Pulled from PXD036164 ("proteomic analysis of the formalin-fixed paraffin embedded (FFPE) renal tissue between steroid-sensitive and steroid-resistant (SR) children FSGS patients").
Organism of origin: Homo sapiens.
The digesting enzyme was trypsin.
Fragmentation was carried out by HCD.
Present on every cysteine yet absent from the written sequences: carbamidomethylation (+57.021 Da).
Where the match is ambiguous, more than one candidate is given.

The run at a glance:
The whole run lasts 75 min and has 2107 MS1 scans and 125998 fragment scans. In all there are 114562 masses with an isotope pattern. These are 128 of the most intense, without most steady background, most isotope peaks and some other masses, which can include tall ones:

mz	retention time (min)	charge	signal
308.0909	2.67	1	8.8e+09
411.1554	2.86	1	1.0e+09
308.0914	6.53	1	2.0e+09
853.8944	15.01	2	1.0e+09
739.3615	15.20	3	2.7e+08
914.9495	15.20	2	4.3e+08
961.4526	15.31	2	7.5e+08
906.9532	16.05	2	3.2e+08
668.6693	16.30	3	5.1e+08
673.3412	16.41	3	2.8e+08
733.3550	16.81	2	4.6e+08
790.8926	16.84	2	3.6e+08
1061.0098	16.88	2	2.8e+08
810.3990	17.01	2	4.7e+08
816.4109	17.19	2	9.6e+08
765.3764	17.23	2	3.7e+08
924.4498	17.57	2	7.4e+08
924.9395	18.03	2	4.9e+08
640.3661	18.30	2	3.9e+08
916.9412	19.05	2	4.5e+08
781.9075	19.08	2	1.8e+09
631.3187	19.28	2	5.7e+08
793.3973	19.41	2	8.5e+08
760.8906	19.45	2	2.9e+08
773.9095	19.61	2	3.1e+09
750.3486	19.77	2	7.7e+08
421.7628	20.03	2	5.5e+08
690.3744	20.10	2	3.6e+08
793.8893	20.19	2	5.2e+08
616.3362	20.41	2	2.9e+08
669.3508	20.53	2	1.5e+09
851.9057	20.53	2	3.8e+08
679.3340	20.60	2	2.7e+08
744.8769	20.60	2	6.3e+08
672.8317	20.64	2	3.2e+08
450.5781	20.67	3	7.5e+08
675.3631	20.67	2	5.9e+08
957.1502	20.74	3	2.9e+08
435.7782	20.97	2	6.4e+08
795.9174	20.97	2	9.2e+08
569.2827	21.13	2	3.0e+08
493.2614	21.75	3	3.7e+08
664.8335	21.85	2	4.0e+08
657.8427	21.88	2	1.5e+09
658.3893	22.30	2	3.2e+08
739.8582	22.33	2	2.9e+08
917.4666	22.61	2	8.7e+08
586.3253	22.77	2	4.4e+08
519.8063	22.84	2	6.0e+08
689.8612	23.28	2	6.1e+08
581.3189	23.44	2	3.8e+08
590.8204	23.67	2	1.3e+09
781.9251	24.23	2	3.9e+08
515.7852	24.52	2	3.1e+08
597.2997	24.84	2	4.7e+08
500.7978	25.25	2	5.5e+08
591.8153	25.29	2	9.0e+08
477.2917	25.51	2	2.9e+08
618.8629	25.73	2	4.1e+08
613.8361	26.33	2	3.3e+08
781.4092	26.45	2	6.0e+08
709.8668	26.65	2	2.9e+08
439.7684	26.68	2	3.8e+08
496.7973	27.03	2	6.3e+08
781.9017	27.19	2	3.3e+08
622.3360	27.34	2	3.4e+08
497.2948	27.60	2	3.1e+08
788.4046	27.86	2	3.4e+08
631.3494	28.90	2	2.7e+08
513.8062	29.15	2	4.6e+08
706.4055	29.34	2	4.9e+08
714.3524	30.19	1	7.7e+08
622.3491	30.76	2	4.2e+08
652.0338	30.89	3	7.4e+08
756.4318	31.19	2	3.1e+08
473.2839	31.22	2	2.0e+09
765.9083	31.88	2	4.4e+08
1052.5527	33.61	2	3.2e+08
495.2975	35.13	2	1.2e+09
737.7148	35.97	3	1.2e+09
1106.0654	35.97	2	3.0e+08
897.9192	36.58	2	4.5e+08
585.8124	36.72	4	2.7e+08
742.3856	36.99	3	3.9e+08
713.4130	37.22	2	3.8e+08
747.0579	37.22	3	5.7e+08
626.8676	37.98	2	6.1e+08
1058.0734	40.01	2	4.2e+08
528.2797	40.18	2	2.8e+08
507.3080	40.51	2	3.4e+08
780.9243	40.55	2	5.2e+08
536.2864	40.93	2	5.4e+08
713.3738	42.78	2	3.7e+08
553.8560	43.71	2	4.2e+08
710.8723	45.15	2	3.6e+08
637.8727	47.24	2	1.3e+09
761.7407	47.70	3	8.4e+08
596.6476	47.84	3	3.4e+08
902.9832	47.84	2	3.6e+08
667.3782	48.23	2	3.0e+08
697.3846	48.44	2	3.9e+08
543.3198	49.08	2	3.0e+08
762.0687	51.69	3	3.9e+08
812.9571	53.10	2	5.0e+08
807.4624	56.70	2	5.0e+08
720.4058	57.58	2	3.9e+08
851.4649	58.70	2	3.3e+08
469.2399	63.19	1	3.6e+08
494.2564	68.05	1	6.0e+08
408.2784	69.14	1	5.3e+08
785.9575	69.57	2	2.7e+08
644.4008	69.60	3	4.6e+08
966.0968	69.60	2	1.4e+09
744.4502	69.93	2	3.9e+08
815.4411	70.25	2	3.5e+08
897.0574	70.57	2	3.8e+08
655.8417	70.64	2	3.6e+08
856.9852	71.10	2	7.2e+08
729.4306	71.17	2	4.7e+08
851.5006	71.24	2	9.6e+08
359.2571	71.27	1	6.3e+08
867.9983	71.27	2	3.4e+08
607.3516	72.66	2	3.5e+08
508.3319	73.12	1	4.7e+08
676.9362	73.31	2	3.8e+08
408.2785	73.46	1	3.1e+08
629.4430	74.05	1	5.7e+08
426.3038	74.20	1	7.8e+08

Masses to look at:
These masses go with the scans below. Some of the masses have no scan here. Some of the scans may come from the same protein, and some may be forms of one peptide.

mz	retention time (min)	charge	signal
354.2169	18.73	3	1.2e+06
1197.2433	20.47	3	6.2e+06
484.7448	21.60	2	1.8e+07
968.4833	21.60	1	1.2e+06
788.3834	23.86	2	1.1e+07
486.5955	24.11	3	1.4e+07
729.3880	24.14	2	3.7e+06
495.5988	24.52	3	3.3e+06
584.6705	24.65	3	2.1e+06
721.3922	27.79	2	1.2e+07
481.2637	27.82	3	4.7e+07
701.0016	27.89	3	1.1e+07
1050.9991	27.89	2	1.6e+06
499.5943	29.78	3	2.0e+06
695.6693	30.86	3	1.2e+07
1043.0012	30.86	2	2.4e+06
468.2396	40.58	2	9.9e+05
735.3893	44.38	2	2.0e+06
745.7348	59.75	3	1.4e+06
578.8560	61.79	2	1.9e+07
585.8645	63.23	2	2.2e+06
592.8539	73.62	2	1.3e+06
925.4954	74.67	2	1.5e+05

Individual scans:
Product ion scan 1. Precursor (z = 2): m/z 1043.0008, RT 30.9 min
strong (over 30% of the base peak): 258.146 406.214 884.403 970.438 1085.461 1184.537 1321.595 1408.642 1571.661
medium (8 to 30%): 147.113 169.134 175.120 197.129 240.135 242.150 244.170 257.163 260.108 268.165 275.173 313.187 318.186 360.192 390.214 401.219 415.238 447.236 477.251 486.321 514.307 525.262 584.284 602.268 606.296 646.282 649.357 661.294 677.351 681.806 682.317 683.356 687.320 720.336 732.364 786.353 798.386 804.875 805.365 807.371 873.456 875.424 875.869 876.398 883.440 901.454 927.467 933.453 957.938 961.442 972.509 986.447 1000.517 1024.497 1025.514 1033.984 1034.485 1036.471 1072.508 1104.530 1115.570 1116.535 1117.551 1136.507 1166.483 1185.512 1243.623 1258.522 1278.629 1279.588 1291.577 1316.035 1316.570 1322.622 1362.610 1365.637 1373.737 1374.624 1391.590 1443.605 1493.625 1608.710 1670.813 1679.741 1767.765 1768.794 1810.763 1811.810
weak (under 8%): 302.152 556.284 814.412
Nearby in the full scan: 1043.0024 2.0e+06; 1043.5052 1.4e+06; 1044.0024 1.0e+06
Potential peptides:
  LGFPVYSHVDYSNEAMQK | 0.99
From: Glycine N-acyltransferase (GLYAT, Q6IB77)
Peak identities: 147.113 -> y_1; 169.134 -> internal PV-CO; 197.129 -> internal PV; 257.163 -> y_2-H2O; 258.146 -> y_2-NH3; 260.108 -> internal MQ; 275.173 -> y_2; 302.152 -> internal GFP; 318.186 -> b_3; 360.192 -> internal PVY; 401.219 -> internal GFPV; 406.214 -> y_3; 415.238 -> b_4; 477.251 -> y_4; 514.307 -> b_5; 584.284 -> internal PVYSH; 606.296 -> y_5; 661.294 -> y_11²⁺; 683.356 -> internal PVYSHV; 720.336 -> y_6; 786.353 -> y_13²⁺; 804.875 -> b_14²⁺; 807.371 -> y_7; 883.440 -> b_8-H2O; 884.403 -> y_15²⁺; 901.454 -> b_8; 957.938 -> y_16²⁺; 961.442 -> b_17-NH3²⁺; 970.438 -> y_8; 986.447 -> y_17²⁺; 1000.517 -> b_9; 1033.984 -> prec-H2O²⁺; 1034.485 -> prec-NH3²⁺; 1085.461 -> y_9; 1115.570 -> b_10; 1184.537 -> y_10; 1278.629 -> b_11; 1321.595 -> y_11; 1365.637 -> b_12; 1391.590 -> y_12-NH3; 1408.642 -> y_12; 1571.661 -> y_13; 1608.710 -> b_14; 1679.741 -> b_15; 1767.765 -> y_15

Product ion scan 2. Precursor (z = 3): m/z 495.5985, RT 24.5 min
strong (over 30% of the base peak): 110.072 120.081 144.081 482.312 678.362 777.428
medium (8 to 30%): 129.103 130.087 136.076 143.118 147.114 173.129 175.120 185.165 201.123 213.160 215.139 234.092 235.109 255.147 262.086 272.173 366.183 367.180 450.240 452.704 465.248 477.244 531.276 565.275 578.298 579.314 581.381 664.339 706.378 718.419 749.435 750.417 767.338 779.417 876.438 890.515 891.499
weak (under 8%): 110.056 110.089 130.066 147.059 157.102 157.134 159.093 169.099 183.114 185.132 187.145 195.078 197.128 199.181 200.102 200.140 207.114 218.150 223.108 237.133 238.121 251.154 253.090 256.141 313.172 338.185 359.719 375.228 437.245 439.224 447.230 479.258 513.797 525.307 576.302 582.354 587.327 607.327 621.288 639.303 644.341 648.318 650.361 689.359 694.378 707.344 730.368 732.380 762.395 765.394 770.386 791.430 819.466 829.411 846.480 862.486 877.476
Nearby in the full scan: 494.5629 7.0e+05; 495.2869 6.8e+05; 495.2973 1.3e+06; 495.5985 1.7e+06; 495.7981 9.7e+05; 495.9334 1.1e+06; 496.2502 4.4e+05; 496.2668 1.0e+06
Potential peptides:
  [+43.0058]-MSYTLQHVPIPR | 0.80
From: Glycine N-acyltransferase (GLYAT, Q6IB77), if the peptide is right
Peak identities: 110.072 -> Imm-H; 136.076 -> Imm-Y; 147.059 -> a_1; 175.120 -> y_1; 234.092 -> a_2; 255.147 -> y_2-NH3; 262.086 -> b_2; 272.173 -> y_2; 359.719 -> y_6²⁺; 452.704 -> b_7²⁺; 482.312 -> y_4; 581.381 -> y_5; 767.338 -> b_6; 846.480 -> y_7

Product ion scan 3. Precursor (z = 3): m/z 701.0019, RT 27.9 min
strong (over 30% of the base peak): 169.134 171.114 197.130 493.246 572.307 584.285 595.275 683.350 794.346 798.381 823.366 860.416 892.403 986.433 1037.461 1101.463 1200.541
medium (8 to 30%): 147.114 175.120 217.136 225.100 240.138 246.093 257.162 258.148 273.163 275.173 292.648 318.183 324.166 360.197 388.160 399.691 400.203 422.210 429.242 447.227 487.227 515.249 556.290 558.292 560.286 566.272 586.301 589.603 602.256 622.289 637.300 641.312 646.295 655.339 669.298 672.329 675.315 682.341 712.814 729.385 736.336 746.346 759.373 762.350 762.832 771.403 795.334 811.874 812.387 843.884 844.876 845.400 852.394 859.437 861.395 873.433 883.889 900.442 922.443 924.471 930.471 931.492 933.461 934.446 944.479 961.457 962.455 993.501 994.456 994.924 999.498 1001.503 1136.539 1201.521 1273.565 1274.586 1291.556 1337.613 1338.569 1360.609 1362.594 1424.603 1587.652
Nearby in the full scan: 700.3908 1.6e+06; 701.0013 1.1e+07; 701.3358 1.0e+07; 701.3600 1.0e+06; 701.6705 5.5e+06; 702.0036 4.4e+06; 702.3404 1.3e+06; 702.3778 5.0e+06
Compared with scan 1, this peptide measures about 16.00 Da heavier. The peaks in common include that scan's b_3, y_1 and y_2. Shifted by that mass: scan 1's y_3 to 422.210, y_4 to 493.246, y_5 to 622.289, y_6 to 736.336, y_7 to 823.366.
Potential peptides:
  LGFPVYSHVDYSNEAM[+15.9949]QK | 0.99
From: Glycine N-acyltransferase (GLYAT, Q6IB77)
Peak identities: 147.114 -> y_1; 171.114 -> b_2; 257.162 -> y_2-H2O; 258.148 -> y_2-NH3; 275.173 -> y_2; 318.183 -> b_3; 324.166 -> internal SHV; 360.197 -> internal PVY; 422.210 -> y_3; 447.227 -> internal PVYS; 493.246 -> y_4; 558.292 -> b_10²⁺; 584.285 -> internal PVYSH; 595.275 -> y_15³⁺; 622.289 -> y_5; 637.300 -> y_11-CH4SO²⁺; 669.298 -> y_11²⁺; 712.814 -> y_12²⁺; 736.336 -> y_6; 759.373 -> y_7-CH4SO; 762.350 -> y_13-CH4SO²⁺; 794.346 -> y_13²⁺; 823.366 -> y_7; 843.884 -> y_14²⁺; 883.889 -> y_15-NH3²⁺; 892.403 -> y_15²⁺; 962.455 -> y_17-CH4SO²⁺; 986.433 -> y_8; 994.456 -> y_17²⁺; 1037.461 -> y_9-CH4SO; 1101.463 -> y_9; 1200.541 -> y_10; 1424.603 -> y_12

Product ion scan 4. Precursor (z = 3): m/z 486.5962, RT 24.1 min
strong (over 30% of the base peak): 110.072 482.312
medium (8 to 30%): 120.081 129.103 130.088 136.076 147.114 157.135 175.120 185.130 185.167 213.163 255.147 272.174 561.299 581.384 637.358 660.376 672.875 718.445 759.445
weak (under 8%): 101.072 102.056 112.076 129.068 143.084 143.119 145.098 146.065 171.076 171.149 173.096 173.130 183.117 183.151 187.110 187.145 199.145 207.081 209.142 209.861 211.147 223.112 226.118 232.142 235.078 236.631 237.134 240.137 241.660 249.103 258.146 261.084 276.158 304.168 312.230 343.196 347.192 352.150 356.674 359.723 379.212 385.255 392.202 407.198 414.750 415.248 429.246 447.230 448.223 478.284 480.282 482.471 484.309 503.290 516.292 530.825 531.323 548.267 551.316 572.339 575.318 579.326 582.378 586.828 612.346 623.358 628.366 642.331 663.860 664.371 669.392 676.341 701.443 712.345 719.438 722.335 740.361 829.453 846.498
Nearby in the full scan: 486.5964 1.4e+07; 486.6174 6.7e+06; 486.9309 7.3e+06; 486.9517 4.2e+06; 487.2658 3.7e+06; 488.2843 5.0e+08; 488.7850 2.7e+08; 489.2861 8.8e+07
Potential peptides:
  M[+15.9949]SYTLQHVPIPR | 0.99
From: Glycine N-acyltransferase (GLYAT, Q6IB77)
Peak identities: 101.072 -> Imm-Q; 110.072 -> Imm-H; 136.076 -> Imm-Y; 171.076 -> b_2-CH4SO; 175.120 -> y_1; 207.081 -> a_2; 235.078 -> b_2; 241.660 -> y_4²⁺; 255.147 -> y_2-NH3; 272.174 -> y_2; 352.150 -> internal SYT; 359.723 -> y_6²⁺; 379.212 -> internal LQH; 385.255 -> y_3; 415.248 -> y_7-NH3²⁺; 478.284 -> internal LQHV; 482.312 -> y_4; 530.825 -> y_9²⁺; 531.323 -> y_9²⁺+i; 581.384 -> y_5; 612.346 -> y_10²⁺; 642.331 -> b_11²⁺; 718.445 -> y_6; 722.335 -> b_6-H2O; 829.453 -> y_7-NH3; 846.498 -> y_7
Probably co-isolated: VIVVITDGR, charge 2, m/z 486.30; its peaks: 213.163 -> b_2; 232.142 -> y_2; 312.230 -> b_3; 561.299 -> y_5; 660.376 -> y_6; 759.445 -> y_7

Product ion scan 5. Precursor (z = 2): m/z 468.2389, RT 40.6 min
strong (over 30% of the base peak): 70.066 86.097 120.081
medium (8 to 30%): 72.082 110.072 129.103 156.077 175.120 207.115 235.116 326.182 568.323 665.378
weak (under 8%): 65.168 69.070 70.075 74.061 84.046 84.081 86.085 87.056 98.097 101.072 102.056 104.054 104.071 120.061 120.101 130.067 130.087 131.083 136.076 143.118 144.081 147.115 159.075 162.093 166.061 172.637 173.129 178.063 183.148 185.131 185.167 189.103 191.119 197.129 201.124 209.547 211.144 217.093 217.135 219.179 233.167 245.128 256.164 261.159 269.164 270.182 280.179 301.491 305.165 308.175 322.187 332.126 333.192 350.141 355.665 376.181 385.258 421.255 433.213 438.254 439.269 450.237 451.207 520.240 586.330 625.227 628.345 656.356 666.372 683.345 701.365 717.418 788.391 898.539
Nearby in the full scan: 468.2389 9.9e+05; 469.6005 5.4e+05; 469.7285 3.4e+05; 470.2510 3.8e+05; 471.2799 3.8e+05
Potential peptides:
  FSDFLGLH | 0.95
From: Sorting nexin-2 (SNX2, O60749)
Peak identities: 86.097 -> Imm-L/I; 110.072 -> Imm-H; 120.081 -> Imm-F; 156.077 -> y_1; 207.115 -> a_2; 217.093 -> b_2-H2O; 233.167 -> internal FL-CO; 261.159 -> internal FL; 269.164 -> y_2; 308.175 -> y_3-H2O; 326.182 -> y_3; 332.126 -> b_3-H2O; 350.141 -> b_3; 421.255 -> y_4-H2O; 433.213 -> internal DFLG; 439.269 -> y_4; 586.330 -> y_5; 683.345 -> y_6-H2O; 701.365 -> y_6; 788.391 -> y_7

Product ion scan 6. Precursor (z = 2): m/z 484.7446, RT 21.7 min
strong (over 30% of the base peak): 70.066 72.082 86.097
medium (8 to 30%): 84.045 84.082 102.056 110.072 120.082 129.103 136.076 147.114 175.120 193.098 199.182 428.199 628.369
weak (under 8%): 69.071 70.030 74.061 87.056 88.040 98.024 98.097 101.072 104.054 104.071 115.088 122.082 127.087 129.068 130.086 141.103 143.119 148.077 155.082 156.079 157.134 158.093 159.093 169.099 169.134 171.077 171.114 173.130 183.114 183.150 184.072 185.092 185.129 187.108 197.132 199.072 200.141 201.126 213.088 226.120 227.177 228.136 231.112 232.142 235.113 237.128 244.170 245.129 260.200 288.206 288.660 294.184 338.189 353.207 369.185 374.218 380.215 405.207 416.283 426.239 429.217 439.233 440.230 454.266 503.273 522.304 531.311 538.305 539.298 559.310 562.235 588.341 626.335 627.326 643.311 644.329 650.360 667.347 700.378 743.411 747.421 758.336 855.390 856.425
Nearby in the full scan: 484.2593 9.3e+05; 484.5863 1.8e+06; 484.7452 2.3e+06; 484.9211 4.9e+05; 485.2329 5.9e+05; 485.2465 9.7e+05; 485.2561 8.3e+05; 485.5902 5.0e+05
Potential peptides:
  LPDGYEFK | 0.98
From: Galectin-1 (LGALS1, P09382)
Peak identities: 70.066 -> Imm-P; 84.045 -> Imm-E-H2O; 84.082 -> Imm-K-NH3; 86.097 -> Imm-L/I; 88.040 -> Imm-D; 102.056 -> Imm-E; 120.082 -> Imm-F; 129.103 -> y_1-H2O; 130.086 -> y_1-NH3; 136.076 -> Imm-Y; 147.114 -> y_1; 183.150 -> a_2; 185.092 -> internal PD-CO; 213.088 -> internal PD; 294.184 -> y_2; 428.199 -> y_7²⁺; 643.311 -> y_5; 758.336 -> y_6; 855.390 -> y_7

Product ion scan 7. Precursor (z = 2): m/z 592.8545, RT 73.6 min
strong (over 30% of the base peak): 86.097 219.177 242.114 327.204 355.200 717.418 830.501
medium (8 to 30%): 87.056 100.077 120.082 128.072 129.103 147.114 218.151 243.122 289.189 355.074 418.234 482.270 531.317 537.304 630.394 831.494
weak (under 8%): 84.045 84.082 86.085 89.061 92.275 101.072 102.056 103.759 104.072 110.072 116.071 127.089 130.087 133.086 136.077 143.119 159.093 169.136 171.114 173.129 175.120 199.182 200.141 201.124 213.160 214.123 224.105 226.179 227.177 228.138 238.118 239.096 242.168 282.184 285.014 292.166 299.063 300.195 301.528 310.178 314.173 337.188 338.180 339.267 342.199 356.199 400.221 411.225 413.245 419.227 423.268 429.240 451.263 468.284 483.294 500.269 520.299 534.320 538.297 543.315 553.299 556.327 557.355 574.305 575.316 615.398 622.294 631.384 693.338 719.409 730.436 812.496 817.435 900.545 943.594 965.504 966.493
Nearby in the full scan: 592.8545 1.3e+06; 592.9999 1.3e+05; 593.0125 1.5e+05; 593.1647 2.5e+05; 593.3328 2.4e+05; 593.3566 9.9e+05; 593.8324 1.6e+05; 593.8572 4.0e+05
Potential peptides:
  [+27.9949]-VNLLSVLEAAK | 0.85
From: Peroxiredoxin-like 2A (PRXL2A, Q9BRX8)
Peak identities: 84.045 -> Imm-E-H2O; 84.082 -> Imm-K-NH3; 86.097 -> Imm-L/I; 87.056 -> Imm-N; 100.077 -> a_1; 102.056 -> Imm-E; 128.072 -> b_1; 129.103 -> y_1-H2O; 130.087 -> y_1-NH3; 147.114 -> y_1; 199.182 -> internal LL-CO; 200.141 -> y_2-H2O; 201.124 -> y_2-NH3; 213.160 -> internal VL; 214.123 -> a_2; 218.151 -> y_2; 224.105 -> b_2-H2O; 227.177 -> internal LL; 228.138 -> internal NL; 242.114 -> b_2; 282.184 -> internal LSV-H2O; 289.189 -> y_3; 300.195 -> internal LSV; 314.173 -> internal LEA; 327.204 -> a_3; 337.188 -> b_3-H2O; 355.200 -> b_3; 400.221 -> y_4-H2O; 413.245 -> internal VLEA; 418.234 -> y_4; 429.240 -> internal SVLE; 451.263 -> b_4-NH3; 468.284 -> b_4; 531.317 -> y_5; 537.304 -> b_5-H2O; 538.297 -> b_5-NH3; 630.394 -> y_6; 717.418 -> y_7; 812.496 -> y_8-H2O; 830.501 -> y_8; 943.594 -> y_9

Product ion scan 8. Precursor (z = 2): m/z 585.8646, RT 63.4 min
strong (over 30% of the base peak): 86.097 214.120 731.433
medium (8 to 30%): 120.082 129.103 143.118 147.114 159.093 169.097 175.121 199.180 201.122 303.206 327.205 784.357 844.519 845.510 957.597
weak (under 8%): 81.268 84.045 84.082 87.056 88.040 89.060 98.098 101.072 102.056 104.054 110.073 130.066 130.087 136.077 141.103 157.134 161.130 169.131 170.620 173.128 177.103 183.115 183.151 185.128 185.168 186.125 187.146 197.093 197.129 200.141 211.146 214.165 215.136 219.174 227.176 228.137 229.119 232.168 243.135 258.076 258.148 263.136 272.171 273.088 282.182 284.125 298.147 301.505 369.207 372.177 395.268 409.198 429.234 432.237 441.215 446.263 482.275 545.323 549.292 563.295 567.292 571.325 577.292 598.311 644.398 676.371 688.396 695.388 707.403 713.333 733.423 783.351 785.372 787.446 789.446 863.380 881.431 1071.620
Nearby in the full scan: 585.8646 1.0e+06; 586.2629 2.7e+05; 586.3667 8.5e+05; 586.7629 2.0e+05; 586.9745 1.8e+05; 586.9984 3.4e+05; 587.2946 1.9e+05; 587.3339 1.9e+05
Potential peptides: no reliable match

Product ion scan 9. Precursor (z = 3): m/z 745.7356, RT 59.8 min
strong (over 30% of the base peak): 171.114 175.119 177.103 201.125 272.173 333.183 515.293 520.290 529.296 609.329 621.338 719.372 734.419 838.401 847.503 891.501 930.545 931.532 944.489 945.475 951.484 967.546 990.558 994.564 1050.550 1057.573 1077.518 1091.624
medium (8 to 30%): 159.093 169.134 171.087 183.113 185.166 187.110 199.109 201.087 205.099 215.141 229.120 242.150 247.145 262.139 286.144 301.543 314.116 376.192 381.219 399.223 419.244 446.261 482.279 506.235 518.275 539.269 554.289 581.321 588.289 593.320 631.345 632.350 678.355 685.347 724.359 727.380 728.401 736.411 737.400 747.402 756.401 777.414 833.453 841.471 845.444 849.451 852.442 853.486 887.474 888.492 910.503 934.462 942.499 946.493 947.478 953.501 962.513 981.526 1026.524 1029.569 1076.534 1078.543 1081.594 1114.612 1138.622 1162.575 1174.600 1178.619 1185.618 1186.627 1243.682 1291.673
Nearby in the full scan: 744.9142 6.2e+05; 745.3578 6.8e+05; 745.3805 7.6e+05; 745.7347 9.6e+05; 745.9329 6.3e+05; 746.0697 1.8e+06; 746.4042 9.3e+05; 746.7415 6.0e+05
Potential peptides:
  GFGDLK[+14.0157]SPAGLQVLNDYLADK | 0.65
  GFGD[+14.0157]LKSPAGLQVLNDYLADK | 0.20
From: Elongation factor 1-beta (EEF1B2, P24534)
Peak identities for the leading candidate: 177.103 -> a_2; 205.099 -> b_2; 242.150 -> internal AGL; 262.139 -> y_2; 286.144 -> internal GDL; 333.183 -> y_3; 446.261 -> y_4; 520.290 -> b_11-H2O²⁺; 529.296 -> b_11²⁺; 593.320 -> b_12²⁺; 609.329 -> y_5; 632.350 -> b_6; 719.372 -> b_7; 724.359 -> y_6; 747.402 -> b_15-H2O²⁺; 756.401 -> b_15²⁺; 838.401 -> y_7; 887.474 -> b_9; 934.462 -> y_8-NH3; 944.489 -> b_10; 951.484 -> y_8; 1050.550 -> y_9; 1057.573 -> b_11; 1178.619 -> y_10; 1185.618 -> b_12; 1186.627 -> b_12+i; 1291.673 -> y_11

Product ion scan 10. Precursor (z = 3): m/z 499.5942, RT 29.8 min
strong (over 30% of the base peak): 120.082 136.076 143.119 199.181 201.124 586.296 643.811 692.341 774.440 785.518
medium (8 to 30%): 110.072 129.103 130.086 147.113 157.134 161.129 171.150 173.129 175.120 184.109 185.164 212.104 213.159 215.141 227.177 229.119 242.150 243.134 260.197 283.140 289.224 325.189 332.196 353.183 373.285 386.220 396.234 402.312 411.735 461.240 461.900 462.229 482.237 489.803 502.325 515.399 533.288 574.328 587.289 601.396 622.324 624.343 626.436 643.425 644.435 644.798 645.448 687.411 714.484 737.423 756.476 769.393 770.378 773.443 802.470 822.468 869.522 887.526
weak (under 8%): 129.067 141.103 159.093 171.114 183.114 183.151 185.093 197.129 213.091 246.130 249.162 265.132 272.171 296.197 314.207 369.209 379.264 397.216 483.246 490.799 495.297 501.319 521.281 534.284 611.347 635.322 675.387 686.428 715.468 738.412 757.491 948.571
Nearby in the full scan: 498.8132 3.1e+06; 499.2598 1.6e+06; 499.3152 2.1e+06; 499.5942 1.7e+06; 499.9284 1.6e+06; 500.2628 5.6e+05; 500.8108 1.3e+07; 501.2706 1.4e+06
Against scan 6, this peptide measures about 528.29 Da heavier. Shifted by that mass, divided by the ion's charge: that scan's y_1 to 675.387 (y_5 here), y_2 to 822.468 (y_6 here), y_7²⁺ to 692.341 (y_11²⁺ here).
Potential peptides:
  LPDGYEFK[+14.0157]FPNR | 0.90
From: Galectin-1 (LGALS1, P09382)
Peak identities: 120.082 -> Imm-F; 136.076 -> Imm-Y; 175.120 -> y_1; 183.151 -> a_2; 386.220 -> y_3; 411.735 -> y_6²⁺; 461.900 -> y_11³⁺; 533.288 -> y_4; 586.296 -> y_9²⁺; 643.811 -> y_10²⁺; 675.387 -> y_5; 692.341 -> y_11²⁺; 822.468 -> y_6

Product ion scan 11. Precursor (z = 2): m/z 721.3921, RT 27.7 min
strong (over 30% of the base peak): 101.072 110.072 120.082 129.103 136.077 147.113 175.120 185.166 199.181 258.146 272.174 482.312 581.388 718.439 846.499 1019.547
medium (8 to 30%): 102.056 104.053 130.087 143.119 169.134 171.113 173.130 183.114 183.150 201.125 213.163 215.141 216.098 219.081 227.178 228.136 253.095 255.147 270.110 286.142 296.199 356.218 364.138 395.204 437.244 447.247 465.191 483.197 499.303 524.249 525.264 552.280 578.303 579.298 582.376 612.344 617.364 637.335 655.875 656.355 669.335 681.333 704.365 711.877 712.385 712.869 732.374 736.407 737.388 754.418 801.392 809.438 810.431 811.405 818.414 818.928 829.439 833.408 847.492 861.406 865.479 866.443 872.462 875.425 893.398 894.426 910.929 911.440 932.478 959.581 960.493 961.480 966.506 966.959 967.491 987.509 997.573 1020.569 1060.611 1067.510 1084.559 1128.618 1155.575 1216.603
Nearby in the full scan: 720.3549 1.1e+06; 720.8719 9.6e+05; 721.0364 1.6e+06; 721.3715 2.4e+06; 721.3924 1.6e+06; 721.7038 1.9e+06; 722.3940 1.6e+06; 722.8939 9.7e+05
Compared with scan 4, the neutral mass is about 16.00 Da lighter. The peaks in common include that scan's y_1, y_2, y_4, y_5, y_6, y_7 and y_10²⁺. Shifted by that mass: that scan's b_2 to 219.081.
Potential peptides:
  MSYTLQHVPIPR | 0.99
From: Glycine N-acyltransferase (GLYAT, Q6IB77)
Peak identities: 101.072 -> Imm-Q; 104.053 -> Imm-M; 110.072 -> Imm-H; 136.077 -> Imm-Y; 175.120 -> y_1; 219.081 -> b_2; 255.147 -> y_2-NH3; 272.174 -> y_2; 364.138 -> b_3-H2O; 465.191 -> b_4-H2O; 482.312 -> y_4; 483.197 -> b_4; 581.388 -> y_5; 612.344 -> y_10²⁺; 655.875 -> y_11²⁺; 712.385 -> prec-H2O²⁺; 712.869 -> prec-NH3²⁺; 718.439 -> y_6; 833.408 -> a_7; 846.499 -> y_7; 861.406 -> b_7; 959.581 -> y_8; 1060.611 -> y_9

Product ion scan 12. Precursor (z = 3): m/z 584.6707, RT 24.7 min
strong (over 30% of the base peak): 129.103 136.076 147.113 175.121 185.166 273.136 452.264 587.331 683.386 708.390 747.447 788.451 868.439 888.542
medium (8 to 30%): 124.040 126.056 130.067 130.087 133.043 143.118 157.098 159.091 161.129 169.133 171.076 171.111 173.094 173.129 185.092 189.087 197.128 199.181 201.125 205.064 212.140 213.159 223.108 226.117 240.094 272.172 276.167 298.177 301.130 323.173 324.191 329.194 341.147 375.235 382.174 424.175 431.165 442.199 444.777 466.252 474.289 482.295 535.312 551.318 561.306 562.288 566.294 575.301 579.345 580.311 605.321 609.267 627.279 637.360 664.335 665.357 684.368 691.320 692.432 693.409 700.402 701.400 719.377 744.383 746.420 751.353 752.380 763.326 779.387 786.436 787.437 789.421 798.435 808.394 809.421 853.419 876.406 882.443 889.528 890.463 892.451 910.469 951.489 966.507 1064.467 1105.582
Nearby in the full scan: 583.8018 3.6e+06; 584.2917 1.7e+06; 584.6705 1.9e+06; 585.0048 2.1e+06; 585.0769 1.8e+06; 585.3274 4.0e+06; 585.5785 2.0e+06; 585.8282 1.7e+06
Potential peptides:
  SPLLAGGSPPQPVVPAHK | 0.90
From: Nucleoporin NUP35 (NUP35, Q8NFH5)
Peak identities: 129.103 -> y_1-H2O; 130.087 -> y_1-NH3; 147.113 -> y_1; 157.098 -> a_2; 185.092 -> b_2; 276.167 -> y_5²⁺; 298.177 -> b_3; 452.264 -> y_4; 482.295 -> b_5; 535.312 -> y_10²⁺; 665.357 -> b_8-H2O; 683.386 -> b_8; 747.447 -> y_7

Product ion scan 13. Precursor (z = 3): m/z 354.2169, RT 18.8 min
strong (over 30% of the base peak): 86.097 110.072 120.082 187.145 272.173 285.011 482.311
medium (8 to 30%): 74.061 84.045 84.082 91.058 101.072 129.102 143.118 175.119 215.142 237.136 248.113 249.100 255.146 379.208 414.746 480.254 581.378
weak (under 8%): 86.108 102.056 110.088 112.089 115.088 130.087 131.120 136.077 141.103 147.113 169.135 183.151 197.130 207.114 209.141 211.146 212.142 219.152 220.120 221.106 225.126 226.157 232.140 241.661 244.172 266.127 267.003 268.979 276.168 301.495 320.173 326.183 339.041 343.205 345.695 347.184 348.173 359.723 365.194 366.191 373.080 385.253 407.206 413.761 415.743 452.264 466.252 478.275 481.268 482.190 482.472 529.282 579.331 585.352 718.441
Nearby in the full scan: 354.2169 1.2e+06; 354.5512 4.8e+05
Compared with scan 11, this peptide measures about 381.14 Da lighter. Shared peaks include scan 11's y_1, y_2, y_4, y_5 and y_6. Shifted by that mass: scan 11's b_7 to 480.254 (b_4 here).
Potential peptides:
  TLQHVPIPR | 0.99
From: Glycine N-acyltransferase (GLYAT, Q6IB77)
Peak identities: 74.061 -> a_1; 84.045 -> Imm-Q-NH3; 86.097 -> Imm-L/I; 101.072 -> Imm-Q; 110.072 -> Imm-H; 175.119 -> y_1; 183.151 -> internal PI-CO; 187.145 -> a_2; 197.130 -> b_2-H2O; 209.141 -> internal HV-CO; 211.146 -> internal PI; 215.142 -> b_2; 237.136 -> internal HV; 241.661 -> y_4²⁺; 255.146 -> y_2-NH3; 266.127 -> internal QH; 272.173 -> y_2; 343.205 -> b_3; 359.723 -> y_6²⁺; 365.194 -> internal QHV; 385.253 -> y_3; 452.264 -> a_4; 480.254 -> b_4; 482.311 -> y_4; 579.331 -> b_5; 581.378 -> y_5; 718.441 -> y_6

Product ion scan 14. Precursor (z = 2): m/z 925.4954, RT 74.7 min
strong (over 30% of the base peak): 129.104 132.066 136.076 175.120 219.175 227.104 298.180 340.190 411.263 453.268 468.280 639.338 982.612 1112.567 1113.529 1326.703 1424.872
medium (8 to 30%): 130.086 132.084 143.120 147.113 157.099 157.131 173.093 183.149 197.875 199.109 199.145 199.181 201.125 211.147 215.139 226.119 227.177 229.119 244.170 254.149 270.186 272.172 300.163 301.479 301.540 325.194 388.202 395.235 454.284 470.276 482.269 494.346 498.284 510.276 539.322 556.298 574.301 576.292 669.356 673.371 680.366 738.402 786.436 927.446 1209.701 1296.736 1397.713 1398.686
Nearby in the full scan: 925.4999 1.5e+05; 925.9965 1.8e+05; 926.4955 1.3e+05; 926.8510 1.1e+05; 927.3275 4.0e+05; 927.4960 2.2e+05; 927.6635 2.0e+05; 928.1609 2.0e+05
Potential peptides:
  [+27.9949]-TPLIADVYYIVGGTSPR | 0.90
From: N-acylethanolamine-hydrolyzing acid amidase (NAAA, Q02083)
Peak identities: 136.076 -> Imm-Y; 175.120 -> y_1; 199.109 -> a_2; 227.104 -> b_2; 272.172 -> y_2; 340.190 -> b_3; 453.268 -> b_4; 574.301 -> y_6; 639.338 -> b_6; 673.371 -> y_7; 738.402 -> b_7; 786.436 -> y_8; 1112.567 -> y_10; 1397.713 -> y_13

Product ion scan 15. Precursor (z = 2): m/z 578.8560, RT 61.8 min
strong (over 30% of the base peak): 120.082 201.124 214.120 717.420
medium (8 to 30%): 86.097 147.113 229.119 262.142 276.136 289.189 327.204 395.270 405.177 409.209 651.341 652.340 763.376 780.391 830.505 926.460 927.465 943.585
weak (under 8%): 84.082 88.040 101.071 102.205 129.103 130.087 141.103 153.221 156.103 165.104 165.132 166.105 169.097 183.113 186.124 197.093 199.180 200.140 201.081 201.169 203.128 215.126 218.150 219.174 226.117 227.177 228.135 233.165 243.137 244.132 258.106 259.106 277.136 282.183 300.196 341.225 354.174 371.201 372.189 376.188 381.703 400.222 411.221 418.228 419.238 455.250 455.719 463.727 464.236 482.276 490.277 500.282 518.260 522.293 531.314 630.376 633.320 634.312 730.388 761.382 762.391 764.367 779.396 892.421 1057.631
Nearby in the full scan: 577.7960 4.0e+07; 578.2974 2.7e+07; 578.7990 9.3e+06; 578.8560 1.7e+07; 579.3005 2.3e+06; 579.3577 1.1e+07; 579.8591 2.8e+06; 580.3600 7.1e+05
Relative to scan 7, this peptide measures about 28.00 Da lighter. Shared peaks include that scan's y_1, y_2, y_3, y_4, y_5, y_7, y_8 and y_9. Shifted by that mass: that scan's b_2 to 214.120, b_3 to 327.204.
Potential peptides:
  VNLLSVLEAAK | 0.99
From: Peroxiredoxin-like 2A (PRXL2A, Q9BRX8)
Peak identities: 84.082 -> Imm-K-NH3; 86.097 -> Imm-L/I; 129.103 -> y_1-H2O; 130.087 -> y_1-NH3; 147.113 -> y_1; 186.124 -> a_2; 197.093 -> b_2-NH3; 199.180 -> internal LL-CO; 200.140 -> y_2-H2O; 201.124 -> y_2-NH3; 214.120 -> b_2; 218.150 -> y_2; 227.177 -> internal LL; 228.135 -> internal NL; 243.137 -> internal LE; 289.189 -> y_3; 327.204 -> b_3; 400.222 -> y_4-H2O; 418.228 -> y_4; 531.314 -> y_5; 630.376 -> y_6; 717.420 -> y_7; 830.505 -> y_8; 943.585 -> y_9; 1057.631 -> y_10
Probably co-isolated: DIFQEIFDK, charge 2, m/z 577.80; its peaks: 229.119 -> b_2; 262.142 -> y_2; 376.188 -> b_3; 409.209 -> y_3; 522.293 -> y_4; 651.341 -> y_5; 779.396 -> y_6; 926.460 -> y_7

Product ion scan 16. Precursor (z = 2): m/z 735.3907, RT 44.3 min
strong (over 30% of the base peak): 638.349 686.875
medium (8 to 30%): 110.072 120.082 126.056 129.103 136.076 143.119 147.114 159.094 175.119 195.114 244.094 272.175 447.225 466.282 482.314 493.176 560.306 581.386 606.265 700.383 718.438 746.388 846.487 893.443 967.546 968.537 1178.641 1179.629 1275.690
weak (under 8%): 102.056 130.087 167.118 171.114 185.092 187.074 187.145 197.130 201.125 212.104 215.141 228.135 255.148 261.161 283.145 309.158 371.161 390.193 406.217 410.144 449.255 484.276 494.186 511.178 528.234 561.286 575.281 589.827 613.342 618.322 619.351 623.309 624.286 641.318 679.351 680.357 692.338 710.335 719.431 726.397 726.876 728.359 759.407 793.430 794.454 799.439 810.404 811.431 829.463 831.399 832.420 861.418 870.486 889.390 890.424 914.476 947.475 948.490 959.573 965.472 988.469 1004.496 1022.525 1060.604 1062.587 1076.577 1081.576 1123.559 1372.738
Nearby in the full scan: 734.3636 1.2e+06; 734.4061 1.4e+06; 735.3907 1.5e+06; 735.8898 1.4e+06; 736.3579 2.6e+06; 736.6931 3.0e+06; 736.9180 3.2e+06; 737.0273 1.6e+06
Relative to scan 11, this peptide measures about 28.00 Da heavier. Recurring here: that scan's y_1, y_2, y_4, y_5, y_6, y_7 and y_8. Shifted by that mass: scan 11's b_7 to 889.390.
Potential peptides:
  [+27.9949]-MSYTLQHVPIPR | 0.85
From: Glycine N-acyltransferase (GLYAT, Q6IB77)
Peak identities: 110.072 -> Imm-H; 136.076 -> Imm-Y; 175.119 -> y_1; 255.148 -> y_2-NH3; 272.175 -> y_2; 410.144 -> b_3; 482.314 -> y_4; 493.176 -> b_4-H2O; 511.178 -> b_4; 581.386 -> y_5; 606.265 -> b_5-H2O; 718.438 -> y_6; 726.876 -> prec-NH3²⁺; 829.463 -> y_7-NH3; 846.487 -> y_7; 889.390 -> b_7; 959.573 -> y_8; 988.469 -> b_8

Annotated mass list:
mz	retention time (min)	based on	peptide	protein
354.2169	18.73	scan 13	TLQHVPIPR	GLYAT
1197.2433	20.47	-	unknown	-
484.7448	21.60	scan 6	LPDGYEFK	LGALS1
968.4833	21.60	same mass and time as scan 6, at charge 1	LPDGYEFK	LGALS1
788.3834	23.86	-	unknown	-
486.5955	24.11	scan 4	M[+15.9949]SYTLQHVPIPR	GLYAT
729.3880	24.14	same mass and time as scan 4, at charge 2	M[+15.9949]SYTLQHVPIPR	GLYAT
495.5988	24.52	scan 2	[+43.0058]-MSYTLQHVPIPR (uncertain)	GLYAT, if the peptide is right
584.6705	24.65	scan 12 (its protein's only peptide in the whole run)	SPLLAGGSPPQPVVPAHK	NUP35 (rests on one peptide)
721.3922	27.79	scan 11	MSYTLQHVPIPR	GLYAT
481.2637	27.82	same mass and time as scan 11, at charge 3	MSYTLQHVPIPR	GLYAT
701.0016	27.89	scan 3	LGFPVYSHVDYSNEAM[+15.9949]QK	GLYAT
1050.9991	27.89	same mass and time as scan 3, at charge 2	LGFPVYSHVDYSNEAM[+15.9949]QK	GLYAT
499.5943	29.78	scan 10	LPDGYEFK[+14.0157]FPNR	LGALS1
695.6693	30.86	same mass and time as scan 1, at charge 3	LGFPVYSHVDYSNEAMQK	GLYAT
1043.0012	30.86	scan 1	LGFPVYSHVDYSNEAMQK	GLYAT
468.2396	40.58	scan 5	FSDFLGLH	SNX2
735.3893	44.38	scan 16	[+27.9949]-MSYTLQHVPIPR	GLYAT
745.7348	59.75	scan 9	GFGDLK[+14.0157]SPAGLQVLNDYLADK (site uncertain)	EEF1B2
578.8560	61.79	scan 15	VNLLSVLEAAK	PRXL2A
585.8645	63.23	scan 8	unknown	-
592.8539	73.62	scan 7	[+27.9949]-VNLLSVLEAAK	PRXL2A
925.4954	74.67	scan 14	[+27.9949]-TPLIADVYYIVGGTSPR	NAAA

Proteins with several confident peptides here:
- Scans 1, 3, 4, 11, 13 and 16: 3 peptides of Glycine N-acyltransferase (GLYAT, Q6IB77). These scans cover residues 257-286 of its 296 residues. Scan 2 may belong here too.
- Scans 6 and 10: 2 peptides of Galectin-1 (LGALS1, P09382). These scans cover residues 101-112 of its 135 residues.